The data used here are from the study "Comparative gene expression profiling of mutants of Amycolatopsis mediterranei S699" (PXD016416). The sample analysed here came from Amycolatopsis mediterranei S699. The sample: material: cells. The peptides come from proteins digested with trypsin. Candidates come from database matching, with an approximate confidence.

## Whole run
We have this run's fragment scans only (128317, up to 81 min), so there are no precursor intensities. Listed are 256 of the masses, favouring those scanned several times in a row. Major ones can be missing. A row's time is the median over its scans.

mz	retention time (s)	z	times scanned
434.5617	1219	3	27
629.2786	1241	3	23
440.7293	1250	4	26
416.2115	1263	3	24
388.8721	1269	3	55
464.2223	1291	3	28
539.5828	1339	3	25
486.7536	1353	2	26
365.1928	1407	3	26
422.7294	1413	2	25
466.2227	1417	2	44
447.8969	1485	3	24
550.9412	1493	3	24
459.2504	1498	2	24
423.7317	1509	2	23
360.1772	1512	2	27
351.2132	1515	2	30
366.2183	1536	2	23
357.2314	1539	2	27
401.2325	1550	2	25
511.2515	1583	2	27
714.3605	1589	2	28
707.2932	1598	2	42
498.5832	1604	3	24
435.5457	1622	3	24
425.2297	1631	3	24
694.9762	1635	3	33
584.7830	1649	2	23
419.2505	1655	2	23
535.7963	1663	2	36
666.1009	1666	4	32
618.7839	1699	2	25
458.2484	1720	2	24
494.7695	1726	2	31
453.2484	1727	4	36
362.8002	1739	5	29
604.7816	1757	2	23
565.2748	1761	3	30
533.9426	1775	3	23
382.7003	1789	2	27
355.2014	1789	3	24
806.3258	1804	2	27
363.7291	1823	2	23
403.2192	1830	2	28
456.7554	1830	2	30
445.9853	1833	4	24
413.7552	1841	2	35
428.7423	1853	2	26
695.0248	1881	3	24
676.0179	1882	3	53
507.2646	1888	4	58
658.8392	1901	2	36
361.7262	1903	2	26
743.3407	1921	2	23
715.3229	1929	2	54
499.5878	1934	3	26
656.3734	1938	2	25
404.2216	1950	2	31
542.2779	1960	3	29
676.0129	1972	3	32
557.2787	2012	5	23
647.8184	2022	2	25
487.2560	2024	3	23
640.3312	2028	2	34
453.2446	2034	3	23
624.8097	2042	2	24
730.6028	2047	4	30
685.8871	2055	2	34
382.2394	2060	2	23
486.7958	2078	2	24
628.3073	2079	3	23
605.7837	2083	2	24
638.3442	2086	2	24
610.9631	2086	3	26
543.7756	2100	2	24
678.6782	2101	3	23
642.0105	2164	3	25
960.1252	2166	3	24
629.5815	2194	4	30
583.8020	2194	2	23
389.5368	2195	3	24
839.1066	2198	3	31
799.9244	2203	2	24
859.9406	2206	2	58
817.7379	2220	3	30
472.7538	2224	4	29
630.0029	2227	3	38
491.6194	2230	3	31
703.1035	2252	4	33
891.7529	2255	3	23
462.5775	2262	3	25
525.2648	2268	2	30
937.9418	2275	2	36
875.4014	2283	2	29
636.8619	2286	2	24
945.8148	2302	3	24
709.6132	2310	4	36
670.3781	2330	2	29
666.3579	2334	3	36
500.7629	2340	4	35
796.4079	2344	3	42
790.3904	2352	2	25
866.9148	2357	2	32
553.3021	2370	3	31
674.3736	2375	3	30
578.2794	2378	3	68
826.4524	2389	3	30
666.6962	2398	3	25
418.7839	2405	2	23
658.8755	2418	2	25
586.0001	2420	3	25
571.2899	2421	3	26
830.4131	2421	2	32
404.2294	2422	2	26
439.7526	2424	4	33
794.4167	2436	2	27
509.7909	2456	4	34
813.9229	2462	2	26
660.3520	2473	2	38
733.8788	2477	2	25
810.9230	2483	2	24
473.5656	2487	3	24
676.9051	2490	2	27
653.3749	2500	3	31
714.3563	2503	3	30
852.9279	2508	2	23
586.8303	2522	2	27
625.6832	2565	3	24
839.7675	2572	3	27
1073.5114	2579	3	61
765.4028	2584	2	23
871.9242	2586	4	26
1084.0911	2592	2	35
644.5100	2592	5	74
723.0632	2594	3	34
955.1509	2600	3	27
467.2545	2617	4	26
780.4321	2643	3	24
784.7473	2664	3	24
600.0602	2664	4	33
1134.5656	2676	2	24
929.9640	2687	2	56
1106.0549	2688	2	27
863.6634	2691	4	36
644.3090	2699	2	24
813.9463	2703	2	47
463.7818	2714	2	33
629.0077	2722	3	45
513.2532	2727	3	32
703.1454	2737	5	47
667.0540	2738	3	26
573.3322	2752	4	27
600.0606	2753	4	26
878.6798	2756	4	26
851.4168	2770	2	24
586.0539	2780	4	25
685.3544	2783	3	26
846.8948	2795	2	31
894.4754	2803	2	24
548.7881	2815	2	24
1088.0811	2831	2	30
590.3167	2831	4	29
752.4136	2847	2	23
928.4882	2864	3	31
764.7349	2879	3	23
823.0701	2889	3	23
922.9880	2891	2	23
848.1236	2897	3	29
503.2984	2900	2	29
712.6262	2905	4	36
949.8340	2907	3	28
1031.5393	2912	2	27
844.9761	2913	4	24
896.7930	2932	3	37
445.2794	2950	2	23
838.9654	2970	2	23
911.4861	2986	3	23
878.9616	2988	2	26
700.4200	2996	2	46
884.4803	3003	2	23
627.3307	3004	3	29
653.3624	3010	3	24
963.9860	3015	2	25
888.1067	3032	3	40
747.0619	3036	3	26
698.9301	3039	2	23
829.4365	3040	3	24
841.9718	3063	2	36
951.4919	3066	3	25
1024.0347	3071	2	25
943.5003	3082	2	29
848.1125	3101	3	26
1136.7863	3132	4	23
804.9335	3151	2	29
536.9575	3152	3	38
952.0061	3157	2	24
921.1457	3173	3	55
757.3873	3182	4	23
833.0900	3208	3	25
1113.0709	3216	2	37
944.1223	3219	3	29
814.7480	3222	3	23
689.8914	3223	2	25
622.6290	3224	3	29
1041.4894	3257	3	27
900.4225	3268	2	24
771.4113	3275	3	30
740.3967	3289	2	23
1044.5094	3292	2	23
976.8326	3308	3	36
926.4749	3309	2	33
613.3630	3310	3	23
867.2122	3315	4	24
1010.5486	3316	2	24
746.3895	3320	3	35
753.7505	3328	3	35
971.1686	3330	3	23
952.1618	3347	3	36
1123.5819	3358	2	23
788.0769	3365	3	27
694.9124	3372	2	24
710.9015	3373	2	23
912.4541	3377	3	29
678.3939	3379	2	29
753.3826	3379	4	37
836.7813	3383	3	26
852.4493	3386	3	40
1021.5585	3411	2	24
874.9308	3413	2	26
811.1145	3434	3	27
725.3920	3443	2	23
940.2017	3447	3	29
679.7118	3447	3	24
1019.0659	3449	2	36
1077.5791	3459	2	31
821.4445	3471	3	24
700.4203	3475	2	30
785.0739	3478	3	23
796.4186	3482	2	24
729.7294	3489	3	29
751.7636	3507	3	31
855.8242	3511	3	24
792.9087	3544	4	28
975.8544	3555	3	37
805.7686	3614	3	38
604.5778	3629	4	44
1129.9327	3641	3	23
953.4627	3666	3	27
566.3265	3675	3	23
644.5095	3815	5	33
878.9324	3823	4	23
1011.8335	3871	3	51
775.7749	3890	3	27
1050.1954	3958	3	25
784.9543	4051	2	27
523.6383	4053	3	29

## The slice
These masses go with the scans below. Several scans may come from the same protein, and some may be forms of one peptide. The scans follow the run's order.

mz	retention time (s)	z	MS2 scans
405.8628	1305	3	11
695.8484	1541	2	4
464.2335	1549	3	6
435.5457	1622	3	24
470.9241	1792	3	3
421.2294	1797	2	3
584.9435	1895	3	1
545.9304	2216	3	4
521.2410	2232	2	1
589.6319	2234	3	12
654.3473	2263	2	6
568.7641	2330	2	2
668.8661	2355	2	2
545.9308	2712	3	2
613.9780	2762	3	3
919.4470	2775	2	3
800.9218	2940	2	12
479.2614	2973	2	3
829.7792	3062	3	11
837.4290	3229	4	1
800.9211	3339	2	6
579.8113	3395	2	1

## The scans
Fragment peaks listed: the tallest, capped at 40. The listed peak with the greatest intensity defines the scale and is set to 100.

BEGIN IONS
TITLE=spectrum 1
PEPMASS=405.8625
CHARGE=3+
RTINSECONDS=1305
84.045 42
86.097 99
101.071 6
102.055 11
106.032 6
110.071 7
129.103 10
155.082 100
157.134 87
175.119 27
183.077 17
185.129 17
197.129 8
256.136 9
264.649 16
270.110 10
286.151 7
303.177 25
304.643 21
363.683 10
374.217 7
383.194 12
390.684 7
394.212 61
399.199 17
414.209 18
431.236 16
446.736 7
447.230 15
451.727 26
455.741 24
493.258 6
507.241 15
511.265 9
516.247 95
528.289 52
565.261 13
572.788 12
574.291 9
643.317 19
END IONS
Fragment matches: none made
Leading candidate: no peptide assigned

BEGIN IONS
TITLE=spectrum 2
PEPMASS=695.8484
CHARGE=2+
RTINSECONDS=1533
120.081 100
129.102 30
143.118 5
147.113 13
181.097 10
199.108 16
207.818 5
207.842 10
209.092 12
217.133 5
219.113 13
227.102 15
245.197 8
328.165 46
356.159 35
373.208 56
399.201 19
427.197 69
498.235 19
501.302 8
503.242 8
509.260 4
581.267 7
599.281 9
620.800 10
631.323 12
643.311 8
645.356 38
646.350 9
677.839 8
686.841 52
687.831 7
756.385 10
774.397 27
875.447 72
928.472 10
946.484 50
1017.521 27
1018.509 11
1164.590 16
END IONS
Fragment matches: y1+ +K at 147.113, y3+ +PE at 373.208, y4+ +K at 501.302, y6+ +GS at 645.356, y7+ +E at 774.397, y8+ +T at 875.447, y9+ +A at 946.484, y10+ +A at 1017.521, y10++ at 509.260, y11+ +F at 1164.590, y12++ +P at 631.323, b2+ +EP at 227.102, y1-H2O+ at 129.102, y7-H2O+ at 756.385, y9-H2O+ at 928.472, b2-H2O+ at 209.092, b3-H2O+ at 356.159, b4-H2O+ at 427.197, b5-H2O+ at 498.235, b6-H2O+ at 599.281, a2+ at 199.108, prec-H2O++ at 686.841, FA internal at 219.113, immonium F at 120.081
Leading candidate: EPFAATEGSKPEK [99%]
Protein: Peptide hydrolase (RAM_45445, A0A9R0P799)

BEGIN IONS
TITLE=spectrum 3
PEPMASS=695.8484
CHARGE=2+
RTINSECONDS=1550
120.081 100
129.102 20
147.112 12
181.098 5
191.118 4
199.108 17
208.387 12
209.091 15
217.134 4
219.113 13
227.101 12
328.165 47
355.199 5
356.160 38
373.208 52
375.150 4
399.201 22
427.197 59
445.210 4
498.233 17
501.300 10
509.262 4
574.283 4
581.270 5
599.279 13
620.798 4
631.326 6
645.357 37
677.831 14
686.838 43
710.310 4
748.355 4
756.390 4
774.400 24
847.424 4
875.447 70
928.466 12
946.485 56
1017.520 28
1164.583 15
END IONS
The same precursor as scan 2 and at about the same time. The peaks in common include scan 2's y6+, y7+, y8+, y9+, y10+, y10++, y11+ and y12++.
Fragment matches: y1+ +K at 147.112, y3+ +PE at 373.208, y4+ +K at 501.300, y6+ +GS at 645.357, y7+ +E at 774.400, y8+ +T at 875.447, y9+ +A at 946.485, y10+ +A at 1017.520, y10++ at 509.262, y11+ +F at 1164.583, y12++ +P at 631.326, b2+ +EP at 227.101, b4+ +FA at 445.210, y1-H2O+ at 129.102, y3-H2O+ at 355.199, y7-H2O+ at 756.390, y9-H2O+ at 928.466, y11-NH3++ at 574.283, b2-H2O+ at 209.091, b3-H2O+ at 356.160, b4-H2O+ at 427.197, b5-H2O+ at 498.233, b6-H2O+ at 599.279, a2+ at 199.108, prec-H2O++ at 686.838, FA-CO internal at 191.118, FA internal at 219.113, TEGS internal at 375.150, immonium F at 120.081
Leading candidate: EPFAATEGSKPEK [99%]
Protein: Peptide hydrolase (RAM_45445, A0A9R0P799)

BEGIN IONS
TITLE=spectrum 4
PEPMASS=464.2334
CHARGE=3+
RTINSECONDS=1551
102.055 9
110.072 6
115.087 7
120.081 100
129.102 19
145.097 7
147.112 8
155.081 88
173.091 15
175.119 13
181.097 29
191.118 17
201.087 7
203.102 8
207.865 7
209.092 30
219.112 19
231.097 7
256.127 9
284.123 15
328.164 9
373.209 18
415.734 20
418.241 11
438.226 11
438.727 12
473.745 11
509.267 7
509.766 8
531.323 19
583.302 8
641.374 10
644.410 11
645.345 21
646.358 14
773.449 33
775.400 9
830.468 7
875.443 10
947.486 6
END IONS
The same neutral mass as scan 2, at another charge and at about the same time. The peaks in common include that scan's y1+, y3+, y8+ and y10++.
Fragment matches: y1+ +K at 147.112, y3+ +PE at 373.209, y8+ at 875.443, y8++ at 438.226, y9++ +A at 473.745, y10++ +A at 509.267, y1-H2O+ at 129.102, b2-H2O+ at 209.092, a1+ at 102.055, immonium F at 120.081, y8++ isotope at 438.727, y10++ isotope at 509.766
Leading candidate: EPFAATEGSKPEK [99%]
Protein: Peptide hydrolase (RAM_45445, A0A9R0P799)

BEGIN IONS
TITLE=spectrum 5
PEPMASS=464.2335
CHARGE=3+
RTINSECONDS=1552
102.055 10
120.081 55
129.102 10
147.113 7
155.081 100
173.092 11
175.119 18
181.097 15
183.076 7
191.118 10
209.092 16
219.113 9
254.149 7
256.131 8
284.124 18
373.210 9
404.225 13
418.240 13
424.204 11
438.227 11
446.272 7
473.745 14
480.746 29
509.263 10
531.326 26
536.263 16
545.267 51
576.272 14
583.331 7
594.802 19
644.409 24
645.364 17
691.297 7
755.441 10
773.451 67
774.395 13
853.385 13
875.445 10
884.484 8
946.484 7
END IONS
Same precursor as scan 4 and at about the same time. Shared peaks include that scan's y1+, y3+, y8+, y8++, y9++ and y10++.
Fragment matches: y1+ +K at 147.113, y3+ +PE at 373.210, y7+ at 774.395, y8+ +T at 875.445, y8++ at 438.227, y9+ +A at 946.484, y9++ at 473.745, y10++ +A at 509.263, y1-H2O+ at 129.102, b2-H2O+ at 209.092, a1+ at 102.055, immonium F at 120.081
Leading candidate: EPFAATEGSKPEK [99%]
Protein: Peptide hydrolase (RAM_45445, A0A9R0P799)

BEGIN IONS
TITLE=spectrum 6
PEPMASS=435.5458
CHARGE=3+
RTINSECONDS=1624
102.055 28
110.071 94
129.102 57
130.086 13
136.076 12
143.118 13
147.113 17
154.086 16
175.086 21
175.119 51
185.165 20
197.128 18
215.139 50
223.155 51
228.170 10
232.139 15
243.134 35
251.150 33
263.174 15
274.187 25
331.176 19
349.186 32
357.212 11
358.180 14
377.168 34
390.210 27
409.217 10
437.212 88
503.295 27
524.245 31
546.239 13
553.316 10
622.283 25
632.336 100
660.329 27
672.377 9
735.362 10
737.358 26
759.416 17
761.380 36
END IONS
Fragment matches: y1+ +R at 175.119, y2+ +G at 232.139, y6+ at 632.336, y9++ +GGA at 409.217, immonium E at 102.055
Leading candidate: MGVEAGGATGELGR [55%]; something unlisted [45%]
Protein: FAD-dependent oxidoreductase 2 FAD-binding domain-containing protein (RAM_12815, A0A9R0U7X3), if the peptide is right

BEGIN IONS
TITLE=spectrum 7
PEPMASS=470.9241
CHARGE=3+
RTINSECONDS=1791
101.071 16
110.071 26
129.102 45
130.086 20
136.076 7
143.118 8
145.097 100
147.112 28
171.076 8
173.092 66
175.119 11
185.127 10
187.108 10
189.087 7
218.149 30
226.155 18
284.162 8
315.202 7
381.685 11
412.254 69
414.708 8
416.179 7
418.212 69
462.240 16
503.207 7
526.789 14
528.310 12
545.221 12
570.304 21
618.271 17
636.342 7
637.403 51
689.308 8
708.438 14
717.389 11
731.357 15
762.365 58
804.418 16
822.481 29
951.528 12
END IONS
Fragment matches: y1+ +K at 147.112, y2+ +A at 218.149, y3+ +P at 315.202, y4+ +P at 412.254, y6+ +PK at 637.403, y7+ +A at 708.438, y8+ +N at 822.481, y9+ +E at 951.528, y10++ +T at 526.789, y11++ +S at 570.304, b2+ +TA at 173.092, y1-H2O+ at 129.102, y1-NH3+ at 130.086, a2+ at 145.097, ST-H2O internal at 171.076, VS internal at 187.108, ST internal at 189.087, PK internal at 226.155, TENA internal at 416.179
Leading candidate: TAVSTENAPKPPAK [99%]
Protein: Endoribonuclease L-PSP (RAM_31070, A0A9R0P1Y0)

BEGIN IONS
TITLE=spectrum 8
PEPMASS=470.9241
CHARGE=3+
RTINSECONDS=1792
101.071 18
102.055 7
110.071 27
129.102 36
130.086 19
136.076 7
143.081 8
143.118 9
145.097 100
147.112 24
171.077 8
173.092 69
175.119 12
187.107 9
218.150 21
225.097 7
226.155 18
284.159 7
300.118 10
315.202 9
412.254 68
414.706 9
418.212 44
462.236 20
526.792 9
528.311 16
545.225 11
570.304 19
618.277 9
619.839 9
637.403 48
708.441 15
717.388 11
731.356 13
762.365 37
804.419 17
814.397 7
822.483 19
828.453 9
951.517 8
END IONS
Same precursor as scan 7 and at about the same time. The peaks in common include that scan's y3+, y4+, y6+, y7+, y8+, y9+, y10++ and y11++.
Fragment matches: y1+ +K at 147.112, y2+ +A at 218.150, y3+ +P at 315.202, y4+ +P at 412.254, y6+ +PK at 637.403, y7+ +A at 708.441, y8+ +N at 822.483, y9+ +E at 951.517, y10++ +T at 526.792, y11++ +S at 570.304, y12++ +V at 619.839, b2+ +TA at 173.092, y1-H2O+ at 129.102, y1-NH3+ at 130.086, a2+ at 145.097, VS internal at 187.107, PK internal at 226.155, immonium E at 102.055
Leading candidate: TAVSTENAPKPPAK [99%]
Protein: Endoribonuclease L-PSP (RAM_31070, A0A9R0P1Y0)

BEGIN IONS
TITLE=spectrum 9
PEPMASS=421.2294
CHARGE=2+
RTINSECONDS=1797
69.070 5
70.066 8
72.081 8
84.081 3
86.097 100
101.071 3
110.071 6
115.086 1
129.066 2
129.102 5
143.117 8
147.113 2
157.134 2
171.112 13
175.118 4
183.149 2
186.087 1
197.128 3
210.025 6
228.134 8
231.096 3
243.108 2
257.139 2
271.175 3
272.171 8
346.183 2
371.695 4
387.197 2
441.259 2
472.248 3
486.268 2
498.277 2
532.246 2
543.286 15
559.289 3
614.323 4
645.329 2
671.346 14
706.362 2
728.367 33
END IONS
Fragment matches: y2+ +PD at 231.096, y3+ +R at 387.197, y4+ +V at 486.268, y5+ +G at 543.286, y6+ +A at 614.323, y7+ +G at 671.346, y8+ +G at 728.367, b2+ +IG at 171.112, b3+ +G at 228.134, a2+ at 143.117, GA-CO internal at 101.071, GA internal at 129.066, GGA internal at 186.087, GGAG internal at 243.108, immonium P at 70.066, immonium V at 72.081, immonium L/I at 86.097
Leading candidate: IGGAGVRPD [99%]
Protein: Peptide hydrolase (RAM_45445, A0A9R0P799)

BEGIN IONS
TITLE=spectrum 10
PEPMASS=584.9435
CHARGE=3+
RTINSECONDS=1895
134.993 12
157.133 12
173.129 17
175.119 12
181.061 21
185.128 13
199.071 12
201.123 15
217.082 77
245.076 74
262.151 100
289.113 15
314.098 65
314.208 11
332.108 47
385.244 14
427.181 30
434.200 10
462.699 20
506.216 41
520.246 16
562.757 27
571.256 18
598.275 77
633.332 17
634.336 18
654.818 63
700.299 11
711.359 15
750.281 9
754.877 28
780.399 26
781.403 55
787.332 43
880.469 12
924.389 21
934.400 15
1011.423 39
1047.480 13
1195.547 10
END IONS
Fragment matches: y1+ +R at 175.119, y2+ +S at 262.151, y4+ +GD at 434.200, y5+ +H at 571.256, y6+ +E at 700.299, y7+ +S at 787.332, y8+ +H at 924.389, y8++ at 462.699, y9+ +S at 1011.423, y9++ at 506.216, y10++ +I at 562.757, y11+ +A at 1195.547, y11++ at 598.275, y12++ +I at 654.818, y13++ +L at 711.359, y14++ +S at 754.877, b2+ +DE at 245.076, b3+ +S at 332.108, b3-H2O+ at 314.098, b4-H2O+ at 427.181, a2+ at 217.082, IA-CO internal at 157.133, SL-CO internal at 173.129, IA internal at 185.128, SL internal at 201.123, SLI internal at 314.208, SLIA internal at 385.244
Leading candidate: DESLIAISHSEHGDSR [99%]
Protein: Peptide hydrolase (RAM_45445, A0A9R0P799)
Another precursor seems to contribute: SSNVFLSNGSR, charge 2, m/z 584.29; its peaks: b3+ at 289.113, y5+ at 520.246, y6+ at 633.332, y7+ at 780.399

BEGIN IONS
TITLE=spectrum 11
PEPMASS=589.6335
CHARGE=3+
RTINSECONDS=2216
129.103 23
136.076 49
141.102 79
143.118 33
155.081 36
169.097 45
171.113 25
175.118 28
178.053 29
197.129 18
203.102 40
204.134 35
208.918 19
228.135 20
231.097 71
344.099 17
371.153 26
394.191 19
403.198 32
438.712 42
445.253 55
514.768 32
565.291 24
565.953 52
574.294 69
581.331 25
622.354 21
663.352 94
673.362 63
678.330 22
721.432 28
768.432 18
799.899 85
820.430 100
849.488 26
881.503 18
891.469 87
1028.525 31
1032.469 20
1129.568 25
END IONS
Fragment matches: y1+ +R at 175.118, y5+ at 445.253, y6+ +E at 574.294, y7+ +V at 673.362, y8+ +F at 820.430, y9+ +A at 891.469, y10+ +H at 1028.525, y10++ at 514.768, y11+ +T at 1129.568, y11++ at 565.291, y13++ +PV at 663.352, y16++ +GSE at 799.899, y17+++ +P at 565.953, b2+ +AP at 169.097, b9++ at 438.712, a2+ at 141.102, PG internal at 155.081, PV internal at 197.129, PGSE internal at 371.153
Leading candidate: APGSEPVTHAFVEGVGGR [99%]
Protein: Peptide hydrolase (RAM_45445, A0A9R0P799)

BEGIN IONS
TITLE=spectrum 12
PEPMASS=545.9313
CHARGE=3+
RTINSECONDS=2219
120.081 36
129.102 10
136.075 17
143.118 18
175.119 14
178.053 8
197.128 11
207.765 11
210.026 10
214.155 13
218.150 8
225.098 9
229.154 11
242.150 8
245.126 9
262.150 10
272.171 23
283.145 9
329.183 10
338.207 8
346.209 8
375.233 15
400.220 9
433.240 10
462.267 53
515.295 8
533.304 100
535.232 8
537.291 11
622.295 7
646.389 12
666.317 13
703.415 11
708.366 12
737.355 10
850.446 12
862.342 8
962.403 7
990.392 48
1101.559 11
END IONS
Fragment matches: y1+ +R at 175.119, y2+ +S at 262.150, y3+ +L at 375.233, y4+ +S at 462.267, y5+ +A at 533.304, y6+ +I at 646.389, y7+ +G at 703.415, y11+ at 1101.559, b4+ at 535.232, b7+ +PDD at 862.342, b9+ +AG at 990.392, y2-NH3+ at 245.126, y5-H2O+ at 515.295, a2+ at 283.145, a9+ at 962.403, SH internal at 225.098, AGI internal at 242.150, GIAS internal at 329.183, immonium F at 120.081, immonium Y at 136.075
Leading candidate: FYSHPDDAGIASLSR [99%]
Protein: Peptide hydrolase (RAM_45445, A0A9R0P799)

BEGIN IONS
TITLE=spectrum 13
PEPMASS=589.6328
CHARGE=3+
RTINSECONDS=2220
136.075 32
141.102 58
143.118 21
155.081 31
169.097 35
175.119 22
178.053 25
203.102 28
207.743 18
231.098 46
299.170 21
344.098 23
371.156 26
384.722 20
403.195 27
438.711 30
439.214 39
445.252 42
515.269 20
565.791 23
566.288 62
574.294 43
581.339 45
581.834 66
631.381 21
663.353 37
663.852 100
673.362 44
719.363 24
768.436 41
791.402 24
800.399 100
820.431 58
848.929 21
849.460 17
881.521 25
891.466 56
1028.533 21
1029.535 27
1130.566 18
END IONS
Same precursor as scan 11 and at about the same time. Recurring here: that scan's y1+, y5+, y6+, y7+, y8+, y9+, y10+ and y13++.
Fragment matches: y1+ +R at 175.119, y5+ at 445.252, y6+ +E at 574.294, y7+ +V at 673.362, y8+ +F at 820.431, y9+ +A at 891.466, y10+ +H at 1028.533, y13++ +PVT at 663.353, b2+ +AP at 169.097, b9++ at 438.711, y14-NH3++ at 719.363, a2+ at 141.102, PGSE internal at 371.156, y10+ isotope at 1029.535
Leading candidate: APGSEPVTHAFVEGVGGR [99%]
Protein: Peptide hydrolase (RAM_45445, A0A9R0P799)

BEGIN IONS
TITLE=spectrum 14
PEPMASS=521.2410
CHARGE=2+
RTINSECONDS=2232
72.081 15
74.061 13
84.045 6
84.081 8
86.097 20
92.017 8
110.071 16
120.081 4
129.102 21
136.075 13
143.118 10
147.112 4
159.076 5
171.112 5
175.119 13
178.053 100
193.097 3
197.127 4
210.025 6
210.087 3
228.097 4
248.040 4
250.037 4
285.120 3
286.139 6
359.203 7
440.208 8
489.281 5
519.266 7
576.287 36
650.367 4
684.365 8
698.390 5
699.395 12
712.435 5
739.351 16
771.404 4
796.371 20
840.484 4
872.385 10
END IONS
Fragment matches: y1+ +R at 175.119, y4+ +SAW at 519.266, y5+ +G at 576.287, y6+ +Y at 739.351, y7+ +G at 796.371, y8-H2O++ at 440.208, b3-H2O+ at 228.097, b4-H2O+ at 285.120, immonium T at 74.061, immonium Y at 136.075
Leading candidate: GSTGYGSAWR [99%]
Protein: Peptide hydrolase (RAM_45445, A0A9R0P799)

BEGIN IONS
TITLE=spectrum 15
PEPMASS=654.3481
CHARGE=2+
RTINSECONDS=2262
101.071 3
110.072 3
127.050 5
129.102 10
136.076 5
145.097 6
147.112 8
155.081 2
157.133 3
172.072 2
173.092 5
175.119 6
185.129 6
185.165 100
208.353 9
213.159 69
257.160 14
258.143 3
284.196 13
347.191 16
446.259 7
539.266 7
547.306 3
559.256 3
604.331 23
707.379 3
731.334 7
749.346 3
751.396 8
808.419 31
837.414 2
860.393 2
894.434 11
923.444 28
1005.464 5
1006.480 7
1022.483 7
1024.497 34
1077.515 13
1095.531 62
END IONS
Fragment matches: y1+ +K at 147.112, y3+ +AE at 347.191, y4+ +V at 446.259, y5+ +T at 547.306, y6+ +G at 604.331, y7+ +F at 751.396, y8+ +G at 808.419, y9+ +D at 923.444, y10+ +T at 1024.497, y11+ +A at 1095.531, b2+ +VL at 213.159, b3+ +A at 284.196, y1-H2O+ at 129.102, y2-H2O+ at 258.143, y10-H2O+ at 1006.480, y11-H2O+ at 1077.515, y11-H2O++ at 539.266, a2+ at 185.165, AT-CO internal at 145.097, AT-H2O internal at 155.081, LA-CO internal at 157.133, AT internal at 173.092, LA internal at 185.129
Leading candidate: VLATDGFGTVAEK [99%]
Protein: Peptide hydrolase (RAM_45445, A0A9R0P799)

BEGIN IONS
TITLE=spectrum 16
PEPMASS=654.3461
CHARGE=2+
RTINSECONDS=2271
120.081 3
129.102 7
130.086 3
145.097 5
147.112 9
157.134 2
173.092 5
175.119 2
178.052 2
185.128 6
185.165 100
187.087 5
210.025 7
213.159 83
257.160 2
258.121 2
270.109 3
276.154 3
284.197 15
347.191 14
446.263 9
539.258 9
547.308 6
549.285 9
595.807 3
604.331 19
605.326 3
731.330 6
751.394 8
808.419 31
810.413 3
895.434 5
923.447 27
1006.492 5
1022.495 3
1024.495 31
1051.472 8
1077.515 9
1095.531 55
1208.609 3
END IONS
Same precursor as scan 15 and at about the same time. Shared peaks include scan 15's y4+, y5+, y6+, y7+, y8+, y9+, y10+ and y11+.
Fragment matches: y1+ +K at 147.112, y2+ +E at 276.154, y3+ +A at 347.191, y4+ +V at 446.263, y5+ +T at 547.308, y6+ +G at 604.331, y7+ +F at 751.394, y8+ +G at 808.419, y9+ +D at 923.447, y10+ +T at 1024.495, y11+ +A at 1095.531, y12+ +L at 1208.609, b2+ +VL at 213.159, b3+ +A at 284.197, y1-H2O+ at 129.102, y1-NH3+ at 130.086, y10-H2O+ at 1006.492, y11-H2O+ at 1077.515, y11-H2O++ at 539.258, y12-H2O++ at 595.807, a2+ at 185.165, AT-CO internal at 145.097, LA-CO internal at 157.134, AT internal at 173.092, LA internal at 185.128, immonium F at 120.081
Leading candidate: VLATDGFGTVAEK [99%]
Protein: Peptide hydrolase (RAM_45445, A0A9R0P799)

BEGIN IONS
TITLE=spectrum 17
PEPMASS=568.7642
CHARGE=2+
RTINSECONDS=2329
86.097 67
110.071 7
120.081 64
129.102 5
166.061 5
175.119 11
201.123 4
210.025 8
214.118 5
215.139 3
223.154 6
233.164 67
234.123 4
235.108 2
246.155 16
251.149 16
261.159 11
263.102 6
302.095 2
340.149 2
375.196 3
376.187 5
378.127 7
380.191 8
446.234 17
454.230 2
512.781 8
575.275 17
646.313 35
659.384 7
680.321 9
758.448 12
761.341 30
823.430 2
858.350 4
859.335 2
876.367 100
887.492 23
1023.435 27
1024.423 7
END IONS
Fragment matches: y1+ +R at 175.119, y2+ +A at 246.155, y3+ +E at 375.196, y4+ +A at 446.234, y5+ +E at 575.275, y6+ +A at 646.313, y7+ +D at 761.341, y8+ +D at 876.367, y9+ +F at 1023.435, b2+ +LF at 261.159, b3+ +D at 376.187, y8-H2O+ at 858.350, y8-NH3+ at 859.335, a2+ at 233.164, FD-CO internal at 235.108, FD internal at 263.102, DDA internal at 302.095, FDD internal at 378.127, immonium L/I at 86.097, immonium F at 120.081
Leading candidate: LFDDAEAEAR [99%]
Protein: Peptide hydrolase (RAM_45445, A0A9R0P799)
Another precursor seems to contribute: LHEVGITVNR, charge 2, m/z 569.32; its peaks: b2+ at 251.149, b3+ at 380.191, y6+ at 659.384, y7+ at 758.448, y8+ at 887.492

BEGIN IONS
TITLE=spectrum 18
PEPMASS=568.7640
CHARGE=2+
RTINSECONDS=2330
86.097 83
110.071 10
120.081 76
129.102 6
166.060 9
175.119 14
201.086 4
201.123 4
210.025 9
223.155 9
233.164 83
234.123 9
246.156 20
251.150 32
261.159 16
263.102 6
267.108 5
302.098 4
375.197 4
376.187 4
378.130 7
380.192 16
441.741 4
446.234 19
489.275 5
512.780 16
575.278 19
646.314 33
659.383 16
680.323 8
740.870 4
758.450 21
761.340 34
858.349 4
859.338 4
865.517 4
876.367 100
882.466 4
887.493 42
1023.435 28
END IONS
The same precursor as scan 17 and at about the same time. The peaks in common include scan 17's y2+, y3+, y4+, y5+, y6+, y7+, y8+ and y9+.
Fragment matches: y1+ +R at 175.119, y2+ +A at 246.156, y3+ +E at 375.197, y4+ +A at 446.234, y5+ +E at 575.278, y6+ +A at 646.314, y7+ +D at 761.340, y8+ +D at 876.367, y9+ +F at 1023.435, b2+ +LF at 261.159, b3+ +D at 376.187, y8-H2O+ at 858.349, y8-NH3+ at 859.338, a2+ at 233.164, AE internal at 201.086, FD internal at 263.102, DDA internal at 302.098, FDD internal at 378.130, immonium L/I at 86.097, immonium F at 120.081
Leading candidate: LFDDAEAEAR [99%]
Protein: Peptide hydrolase (RAM_45445, A0A9R0P799)
Another precursor seems to contribute: LHEVGITVNR, charge 2, m/z 569.32; its peaks: b2+ at 251.150, b3+ at 380.192, y4+ at 489.275, y6+ at 659.383, y7+ at 758.450, y8+ at 887.493

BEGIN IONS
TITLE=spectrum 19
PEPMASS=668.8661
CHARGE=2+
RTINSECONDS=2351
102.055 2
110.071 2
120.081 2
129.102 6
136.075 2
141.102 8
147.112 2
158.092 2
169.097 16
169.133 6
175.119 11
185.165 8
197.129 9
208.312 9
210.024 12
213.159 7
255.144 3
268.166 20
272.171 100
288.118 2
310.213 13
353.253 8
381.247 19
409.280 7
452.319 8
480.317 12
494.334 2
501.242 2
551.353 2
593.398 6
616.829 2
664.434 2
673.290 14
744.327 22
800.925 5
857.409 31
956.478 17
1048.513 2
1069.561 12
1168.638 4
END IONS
Fragment matches: y1+ +R at 175.119, y2+ +P at 272.171, y4+ +ND at 501.242, y6+ +GD at 673.290, y7+ +A at 744.327, y8+ +L at 857.409, y9+ +V at 956.478, y10+ +L at 1069.561, y11+ +V at 1168.638, b2+ +AP at 169.097, b3+ +V at 268.166, b4+ +L at 381.247, b5+ +V at 480.317, b6+ +L at 593.398, b7+ +A at 664.434, y1-NH3+ at 158.092, y2-NH3+ at 255.144, a2+ at 141.102, a4+ at 353.253, a5+ at 452.319, PV-CO internal at 169.133, VL-CO internal at 185.165, PV internal at 197.129, VL internal at 213.159, PVL internal at 310.213, PVLV internal at 409.280
Leading candidate: APVLVLAGDNDPR [99%]
Protein: Peptide hydrolase (RAM_45445, A0A9R0P799)

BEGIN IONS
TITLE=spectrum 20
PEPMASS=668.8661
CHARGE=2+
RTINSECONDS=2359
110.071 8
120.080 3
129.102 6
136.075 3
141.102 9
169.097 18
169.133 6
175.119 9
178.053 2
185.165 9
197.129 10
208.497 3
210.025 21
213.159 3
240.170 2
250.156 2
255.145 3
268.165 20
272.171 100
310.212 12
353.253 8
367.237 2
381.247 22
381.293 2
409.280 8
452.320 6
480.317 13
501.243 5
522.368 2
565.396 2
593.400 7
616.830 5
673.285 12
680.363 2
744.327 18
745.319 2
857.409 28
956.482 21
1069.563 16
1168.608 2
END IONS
Same precursor as scan 19 and at about the same time. Recurring here: that scan's y1+, y2+, y4+, y6+, y7+, y8+, y9+ and y10+.
Fragment matches: y1+ +R at 175.119, y2+ +P at 272.171, y4+ +ND at 501.243, y6+ +GD at 673.285, y7+ +A at 744.327, y8+ +L at 857.409, y9+ +V at 956.482, y10+ +L at 1069.563, b2+ +AP at 169.097, b3+ +V at 268.165, b4+ +L at 381.247, b5+ +V at 480.317, b6+ +L at 593.400, y2-NH3+ at 255.145, b3-H2O+ at 250.156, a2+ at 141.102, a3+ at 240.170, a4+ at 353.253, a5+ at 452.320, PV-CO internal at 169.133, VL-CO internal at 185.165, PV internal at 197.129, VL internal at 213.159, PVL internal at 310.212, PVLV internal at 409.280, PVLVL internal at 522.368
Leading candidate: APVLVLAGDNDPR [99%]
Protein: Peptide hydrolase (RAM_45445, A0A9R0P799)

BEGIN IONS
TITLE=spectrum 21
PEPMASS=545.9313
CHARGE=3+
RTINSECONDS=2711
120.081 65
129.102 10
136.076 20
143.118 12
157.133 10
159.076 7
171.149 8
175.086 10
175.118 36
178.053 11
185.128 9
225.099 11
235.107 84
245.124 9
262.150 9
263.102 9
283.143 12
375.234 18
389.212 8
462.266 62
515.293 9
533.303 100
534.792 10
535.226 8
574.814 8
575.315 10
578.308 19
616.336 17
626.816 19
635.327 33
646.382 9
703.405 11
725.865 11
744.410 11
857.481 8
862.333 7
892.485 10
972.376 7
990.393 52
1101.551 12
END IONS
The same precursor as scan 12, but 8 min later. Recurring here: that scan's y1+, y2+, y3+, y4+, y5+, y6+, y7+ and y11+.
Fragment matches: y1+ +R at 175.118, y2+ +S at 262.150, y3+ +L at 375.234, y4+ +S at 462.266, y5+ +A at 533.303, y6+ +I at 646.382, y7+ +G at 703.405, y11+ at 1101.551, b4+ at 535.226, b7+ +PDD at 862.333, b9+ +AG at 990.393, y2-NH3+ at 245.124, y5-H2O+ at 515.293, b9-H2O+ at 972.376, a2+ at 283.143, IA-CO internal at 157.133, AS internal at 159.076, IA internal at 185.128, SH internal at 225.099, immonium F at 120.081, immonium Y at 136.076
Leading candidate: FYSHPDDAGIASLSR [99%]
Protein: Peptide hydrolase (RAM_45445, A0A9R0P799)

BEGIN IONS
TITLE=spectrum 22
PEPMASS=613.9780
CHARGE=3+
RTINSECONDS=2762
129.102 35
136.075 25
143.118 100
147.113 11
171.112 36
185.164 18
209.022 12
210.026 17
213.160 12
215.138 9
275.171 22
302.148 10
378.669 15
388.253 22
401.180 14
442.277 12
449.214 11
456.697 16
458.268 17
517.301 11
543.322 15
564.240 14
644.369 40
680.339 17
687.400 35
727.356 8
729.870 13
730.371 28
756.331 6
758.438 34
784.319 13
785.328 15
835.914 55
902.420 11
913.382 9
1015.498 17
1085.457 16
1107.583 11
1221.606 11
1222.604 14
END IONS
Fragment matches: y1+ +K at 147.113, y3+ +GA at 275.171, y4+ +I at 388.253, y5+ +E at 517.301, y7+ +GL at 687.400, y8+ +A at 758.438, y12+ at 1221.606, b2+ +AV at 171.112, y1-H2O+ at 129.102, a2+ at 143.118, PDVH internal at 449.214, PDVHD internal at 564.240, immonium Y at 136.075, y12+ isotope at 1222.604
Leading candidate: AVPDVHDGYQAGLEIGAK [90%]
Protein: Peptide hydrolase (RAM_45445, A0A9R0P799)
Another precursor seems to contribute: TFHQGGVAGDDITTGLPR, charge 3, m/z 614.64; its peaks: y4+ at 442.277, y5+ at 543.322, y6+ at 644.369, b11+ at 1085.457

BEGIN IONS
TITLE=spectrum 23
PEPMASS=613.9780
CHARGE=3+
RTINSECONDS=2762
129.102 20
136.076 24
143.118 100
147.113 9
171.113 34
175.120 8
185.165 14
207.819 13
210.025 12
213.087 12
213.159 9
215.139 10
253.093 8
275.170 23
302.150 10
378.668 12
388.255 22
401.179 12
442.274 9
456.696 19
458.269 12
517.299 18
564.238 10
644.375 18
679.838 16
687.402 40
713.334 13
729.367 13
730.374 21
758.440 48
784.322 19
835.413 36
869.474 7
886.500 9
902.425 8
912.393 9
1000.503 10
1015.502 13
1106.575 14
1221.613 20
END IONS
The same precursor as scan 22 and at about the same time. Recurring here: that scan's b2+, y1+, y3+, y4+, y5+, y7+, y8+ and y12+.
Fragment matches: y1+ +K at 147.113, y3+ +GA at 275.170, y4+ +I at 388.255, y5+ +E at 517.299, y7+ +GL at 687.402, y8+ +A at 758.440, y9+ +Q at 886.500, y11+ +GY at 1106.575, y12+ +D at 1221.613, y13++ +H at 679.838, y14++ +V at 729.367, y16++ +PD at 835.413, b2+ +AV at 171.113, y1-H2O+ at 129.102, y9-NH3+ at 869.474, a2+ at 143.118, PD internal at 213.087, HD internal at 253.093, PDVHD internal at 564.238, immonium Y at 136.076
Leading candidate: AVPDVHDGYQAGLEIGAK [99%]
Protein: Peptide hydrolase (RAM_45445, A0A9R0P799)

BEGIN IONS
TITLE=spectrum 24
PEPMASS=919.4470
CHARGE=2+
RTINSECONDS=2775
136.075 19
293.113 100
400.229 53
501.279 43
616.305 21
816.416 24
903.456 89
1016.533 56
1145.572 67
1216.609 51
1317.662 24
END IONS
Fragment matches: y4+ at 400.229, y5+ +T at 501.279, y6+ +D at 616.305, y8+ +SL at 816.416, y9+ +S at 903.456, y10+ +L at 1016.533, y11+ +E at 1145.572, y12+ +A at 1216.609, y13+ +T at 1317.662, b2+ +YE at 293.113, immonium Y at 136.075
Leading candidate: YELDTAELSSLDTPAGR [99%]
Protein: Peptide hydrolase (RAM_45445, A0A9R0P799)

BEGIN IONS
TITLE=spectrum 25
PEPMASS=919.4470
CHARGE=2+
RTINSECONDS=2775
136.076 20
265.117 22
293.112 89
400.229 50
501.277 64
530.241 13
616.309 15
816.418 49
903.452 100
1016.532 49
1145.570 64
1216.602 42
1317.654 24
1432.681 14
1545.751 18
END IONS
Same precursor as scan 24 and at about the same time. Recurring here: scan 24's y5+, y6+, y8+, y9+, y10+, y11+, y12+ and y13+.
Fragment matches: y4+ at 400.229, y5+ +T at 501.277, y6+ +D at 616.309, y8+ +SL at 816.418, y9+ +S at 903.452, y10+ +L at 1016.532, y11+ +E at 1145.570, y12+ +A at 1216.602, y13+ +T at 1317.654, y14+ +D at 1432.681, y15+ +L at 1545.751, b2+ +YE at 293.112, a2+ at 265.117, immonium Y at 136.076
Leading candidate: YELDTAELSSLDTPAGR [99%]
Protein: Peptide hydrolase (RAM_45445, A0A9R0P799)

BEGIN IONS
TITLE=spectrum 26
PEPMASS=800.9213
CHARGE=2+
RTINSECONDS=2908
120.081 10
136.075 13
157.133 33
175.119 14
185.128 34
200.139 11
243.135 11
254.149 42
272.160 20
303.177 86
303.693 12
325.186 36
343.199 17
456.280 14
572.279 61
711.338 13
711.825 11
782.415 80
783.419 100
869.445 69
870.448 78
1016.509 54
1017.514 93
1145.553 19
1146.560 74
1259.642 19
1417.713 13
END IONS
Fragment matches: y1+ +R at 175.119, y2+ +Q at 303.177, y5+ +PGD at 572.279, y7+ +PL at 782.415, y8+ +S at 869.445, y9+ +F at 1016.509, y10+ +E at 1145.553, b2+ +AL at 185.128, b3+ +S at 272.160, b4+ +A at 343.199, b5+ +L at 456.280, b3-H2O+ at 254.149, b4-H2O+ at 325.186, a2+ at 157.133, LE internal at 243.135, immonium F at 120.081
Leading candidate: ALSALEFSPLPGDQR [99%]
Protein: Peptide hydrolase (RAM_45445, A0A9R0P799)

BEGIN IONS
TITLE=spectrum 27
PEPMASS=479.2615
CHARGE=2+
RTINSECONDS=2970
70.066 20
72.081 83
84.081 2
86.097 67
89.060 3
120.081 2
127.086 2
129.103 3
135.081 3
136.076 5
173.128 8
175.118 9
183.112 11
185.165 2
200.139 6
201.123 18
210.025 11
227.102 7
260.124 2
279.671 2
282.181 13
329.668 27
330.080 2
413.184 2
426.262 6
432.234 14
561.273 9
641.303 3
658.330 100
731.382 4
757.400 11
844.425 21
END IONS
Fragment matches: y1+ +R at 175.118, y3+ +WA at 432.234, y4+ +E at 561.273, y5+ +P at 658.330, y5++ at 329.668, y6+ +V at 757.400, y7+ +S at 844.425, b2+ +IS at 201.123, y5-NH3+ at 641.303, b2-H2O+ at 183.112, b3-H2O+ at 282.181, a2+ at 173.128, PE internal at 227.102, PEW internal at 413.184, immonium P at 70.066, immonium V at 72.081, immonium L/I at 86.097
Leading candidate: ISVPEWAR [99%]
Protein: Peptide hydrolase (RAM_45445, A0A9R0P799)

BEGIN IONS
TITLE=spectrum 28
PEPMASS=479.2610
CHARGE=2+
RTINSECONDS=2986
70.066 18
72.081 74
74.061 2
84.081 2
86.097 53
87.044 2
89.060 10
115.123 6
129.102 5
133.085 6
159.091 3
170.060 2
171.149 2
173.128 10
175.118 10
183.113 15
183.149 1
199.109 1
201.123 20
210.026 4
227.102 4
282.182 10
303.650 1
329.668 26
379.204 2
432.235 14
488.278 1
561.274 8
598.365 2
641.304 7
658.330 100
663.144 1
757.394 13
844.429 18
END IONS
The same precursor as scan 27 and at about the same time. Recurring here: that scan's b2+, y1+, y3+, y4+, y5+, y5++, y6+ and y7+.
Fragment matches: y1+ +R at 175.118, y3+ +WA at 432.235, y4+ +E at 561.274, y5+ +P at 658.330, y5++ at 329.668, y6+ +V at 757.394, y6++ at 379.204, y7+ +S at 844.429, b2+ +IS at 201.123, y5-NH3+ at 641.304, b2-H2O+ at 183.113, b3-H2O+ at 282.182, a2+ at 173.128, PE-CO internal at 199.109, PE internal at 227.102, immonium P at 70.066, immonium V at 72.081, immonium L/I at 86.097, immonium W at 159.091
Leading candidate: ISVPEWAR [99%]
Protein: Peptide hydrolase (RAM_45445, A0A9R0P799)

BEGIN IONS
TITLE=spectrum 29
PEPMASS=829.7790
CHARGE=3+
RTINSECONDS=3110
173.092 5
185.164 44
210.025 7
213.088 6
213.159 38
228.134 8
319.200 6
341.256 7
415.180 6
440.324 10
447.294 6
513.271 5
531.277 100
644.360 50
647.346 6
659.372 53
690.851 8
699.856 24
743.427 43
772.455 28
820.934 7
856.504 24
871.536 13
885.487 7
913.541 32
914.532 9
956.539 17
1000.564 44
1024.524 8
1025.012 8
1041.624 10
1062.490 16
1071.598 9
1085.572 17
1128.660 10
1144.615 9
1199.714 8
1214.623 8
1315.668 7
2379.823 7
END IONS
Fragment matches: none made
Leading candidate: none found

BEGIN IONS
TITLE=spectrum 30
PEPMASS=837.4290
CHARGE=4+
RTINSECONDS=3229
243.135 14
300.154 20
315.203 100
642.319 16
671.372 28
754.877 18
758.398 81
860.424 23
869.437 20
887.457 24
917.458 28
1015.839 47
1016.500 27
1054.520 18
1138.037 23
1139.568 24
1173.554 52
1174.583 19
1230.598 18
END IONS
Fragment matches: y3+ +PAK at 315.203, y7+ at 671.372, y8+ +S at 758.398, y14++ at 754.877, y29+++ at 1015.839, b3+ +DAI at 300.154, b6+ +EGR at 642.319, b11+ at 1139.568, b17++ at 869.437, b21++ at 1138.037, b22++ +A at 1173.554, b17-H2O++ at 860.424, IE internal at 243.135
Leading candidate: DAIEGRPGLTELEDVAAVHDWAIQSGLADPAK via the M+2 peak [90%]
Protein: Peptide hydrolase (RAM_45445, A0A9R0P799)

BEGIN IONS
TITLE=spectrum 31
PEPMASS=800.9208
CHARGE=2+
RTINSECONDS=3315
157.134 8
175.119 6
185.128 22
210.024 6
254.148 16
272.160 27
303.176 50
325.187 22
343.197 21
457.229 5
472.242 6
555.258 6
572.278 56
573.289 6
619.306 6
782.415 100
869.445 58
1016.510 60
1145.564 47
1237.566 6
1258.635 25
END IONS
The same precursor as scan 26, but 7 min later. Recurring here: scan 26's b4+, y1+, y2+, y5+, y7+, y8+, y9+ and y10+.
Fragment matches: y1+ +R at 175.119, y2+ +Q at 303.176, y5+ +PGD at 572.278, y7+ +PL at 782.415, y8+ +S at 869.445, y9+ +F at 1016.510, y10+ +E at 1145.564, y11+ +L at 1258.635, b2+ +AL at 185.128, b3+ +S at 272.160, b4+ +A at 343.197, y5-NH3+ at 555.258, b3-H2O+ at 254.148, b4-H2O+ at 325.187, a2+ at 157.134
Leading candidate: ALSALEFSPLPGDQR [99%]
Protein: Peptide hydrolase (RAM_45445, A0A9R0P799)

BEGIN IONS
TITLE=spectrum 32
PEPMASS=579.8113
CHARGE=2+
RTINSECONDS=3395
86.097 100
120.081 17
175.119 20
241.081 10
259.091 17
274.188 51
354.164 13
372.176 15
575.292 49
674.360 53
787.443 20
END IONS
Fragment matches: y1+ +R at 175.119, y2+ +V at 274.188, y4+ +WD at 575.292, y5+ +V at 674.360, y6+ +L at 787.443, b2+ +EE at 259.091, b3+ +L at 372.176, b2-H2O+ at 241.081, b3-H2O+ at 354.164, immonium L/I at 86.097
Leading candidate: EELLVWDVR [99%]
Protein: Peptide hydrolase (RAM_45445, A0A9R0P799)

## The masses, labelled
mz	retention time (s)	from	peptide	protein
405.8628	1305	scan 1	no label	-
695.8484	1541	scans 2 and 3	EPFAATEGSKPEK	Peptide hydrolase (A0A9R0P799)
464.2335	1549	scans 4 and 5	EPFAATEGSKPEK	Peptide hydrolase (A0A9R0P799)
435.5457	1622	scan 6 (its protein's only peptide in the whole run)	MGVEAGGATGELGR (uncertain)	FAD-dependent oxidoreductase 2 FAD-binding domain-containing protein (A0A9R0U7X3), if the peptide is right (rests on one peptide)
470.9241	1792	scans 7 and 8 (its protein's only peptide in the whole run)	TAVSTENAPKPPAK	Endoribonuclease L-PSP (A0A9R0P1Y0) (rests on one peptide)
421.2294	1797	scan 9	IGGAGVRPD	Peptide hydrolase (A0A9R0P799)
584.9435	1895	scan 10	DESLIAISHSEHGDSR	Peptide hydrolase (A0A9R0P799)
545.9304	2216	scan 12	FYSHPDDAGIASLSR	Peptide hydrolase (A0A9R0P799)
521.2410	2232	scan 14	GSTGYGSAWR	Peptide hydrolase (A0A9R0P799)
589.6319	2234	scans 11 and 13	APGSEPVTHAFVEGVGGR	Peptide hydrolase (A0A9R0P799)
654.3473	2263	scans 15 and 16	VLATDGFGTVAEK	Peptide hydrolase (A0A9R0P799)
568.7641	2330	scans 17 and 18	LFDDAEAEAR	Peptide hydrolase (A0A9R0P799)
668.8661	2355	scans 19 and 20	APVLVLAGDNDPR	Peptide hydrolase (A0A9R0P799)
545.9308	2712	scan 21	FYSHPDDAGIASLSR	Peptide hydrolase (A0A9R0P799)
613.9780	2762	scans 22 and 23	AVPDVHDGYQAGLEIGAK	Peptide hydrolase (A0A9R0P799)
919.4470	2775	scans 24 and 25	YELDTAELSSLDTPAGR	Peptide hydrolase (A0A9R0P799)
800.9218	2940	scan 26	ALSALEFSPLPGDQR	Peptide hydrolase (A0A9R0P799)
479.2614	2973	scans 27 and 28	ISVPEWAR	Peptide hydrolase (A0A9R0P799)
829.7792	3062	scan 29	no label	-
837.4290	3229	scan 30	DAIEGRPGLTELEDVAAVHDWAIQSGLADPAK via the M+2 peak	Peptide hydrolase (A0A9R0P799)
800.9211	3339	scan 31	ALSALEFSPLPGDQR	Peptide hydrolase (A0A9R0P799)
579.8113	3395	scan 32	EELLVWDVR	Peptide hydrolase (A0A9R0P799)

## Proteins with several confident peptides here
- Scans 2, 3, 4, 5, 9, 10, 11, 12, 13, 14, 15, 16, 17, 18, 19, 20, 21, 22, 23, 24, 25, 26, 27, 28, 30, 31 and 32: 15 peptides of Peptide hydrolase (RAM_45445, A0A9R0P799). These scans cover residues 18-27, 37-44, 111-141, 166-196, 202-214, 221-235, 246-254, 295-320, 356-373, 428-469 and 549-561 of its 616 residues.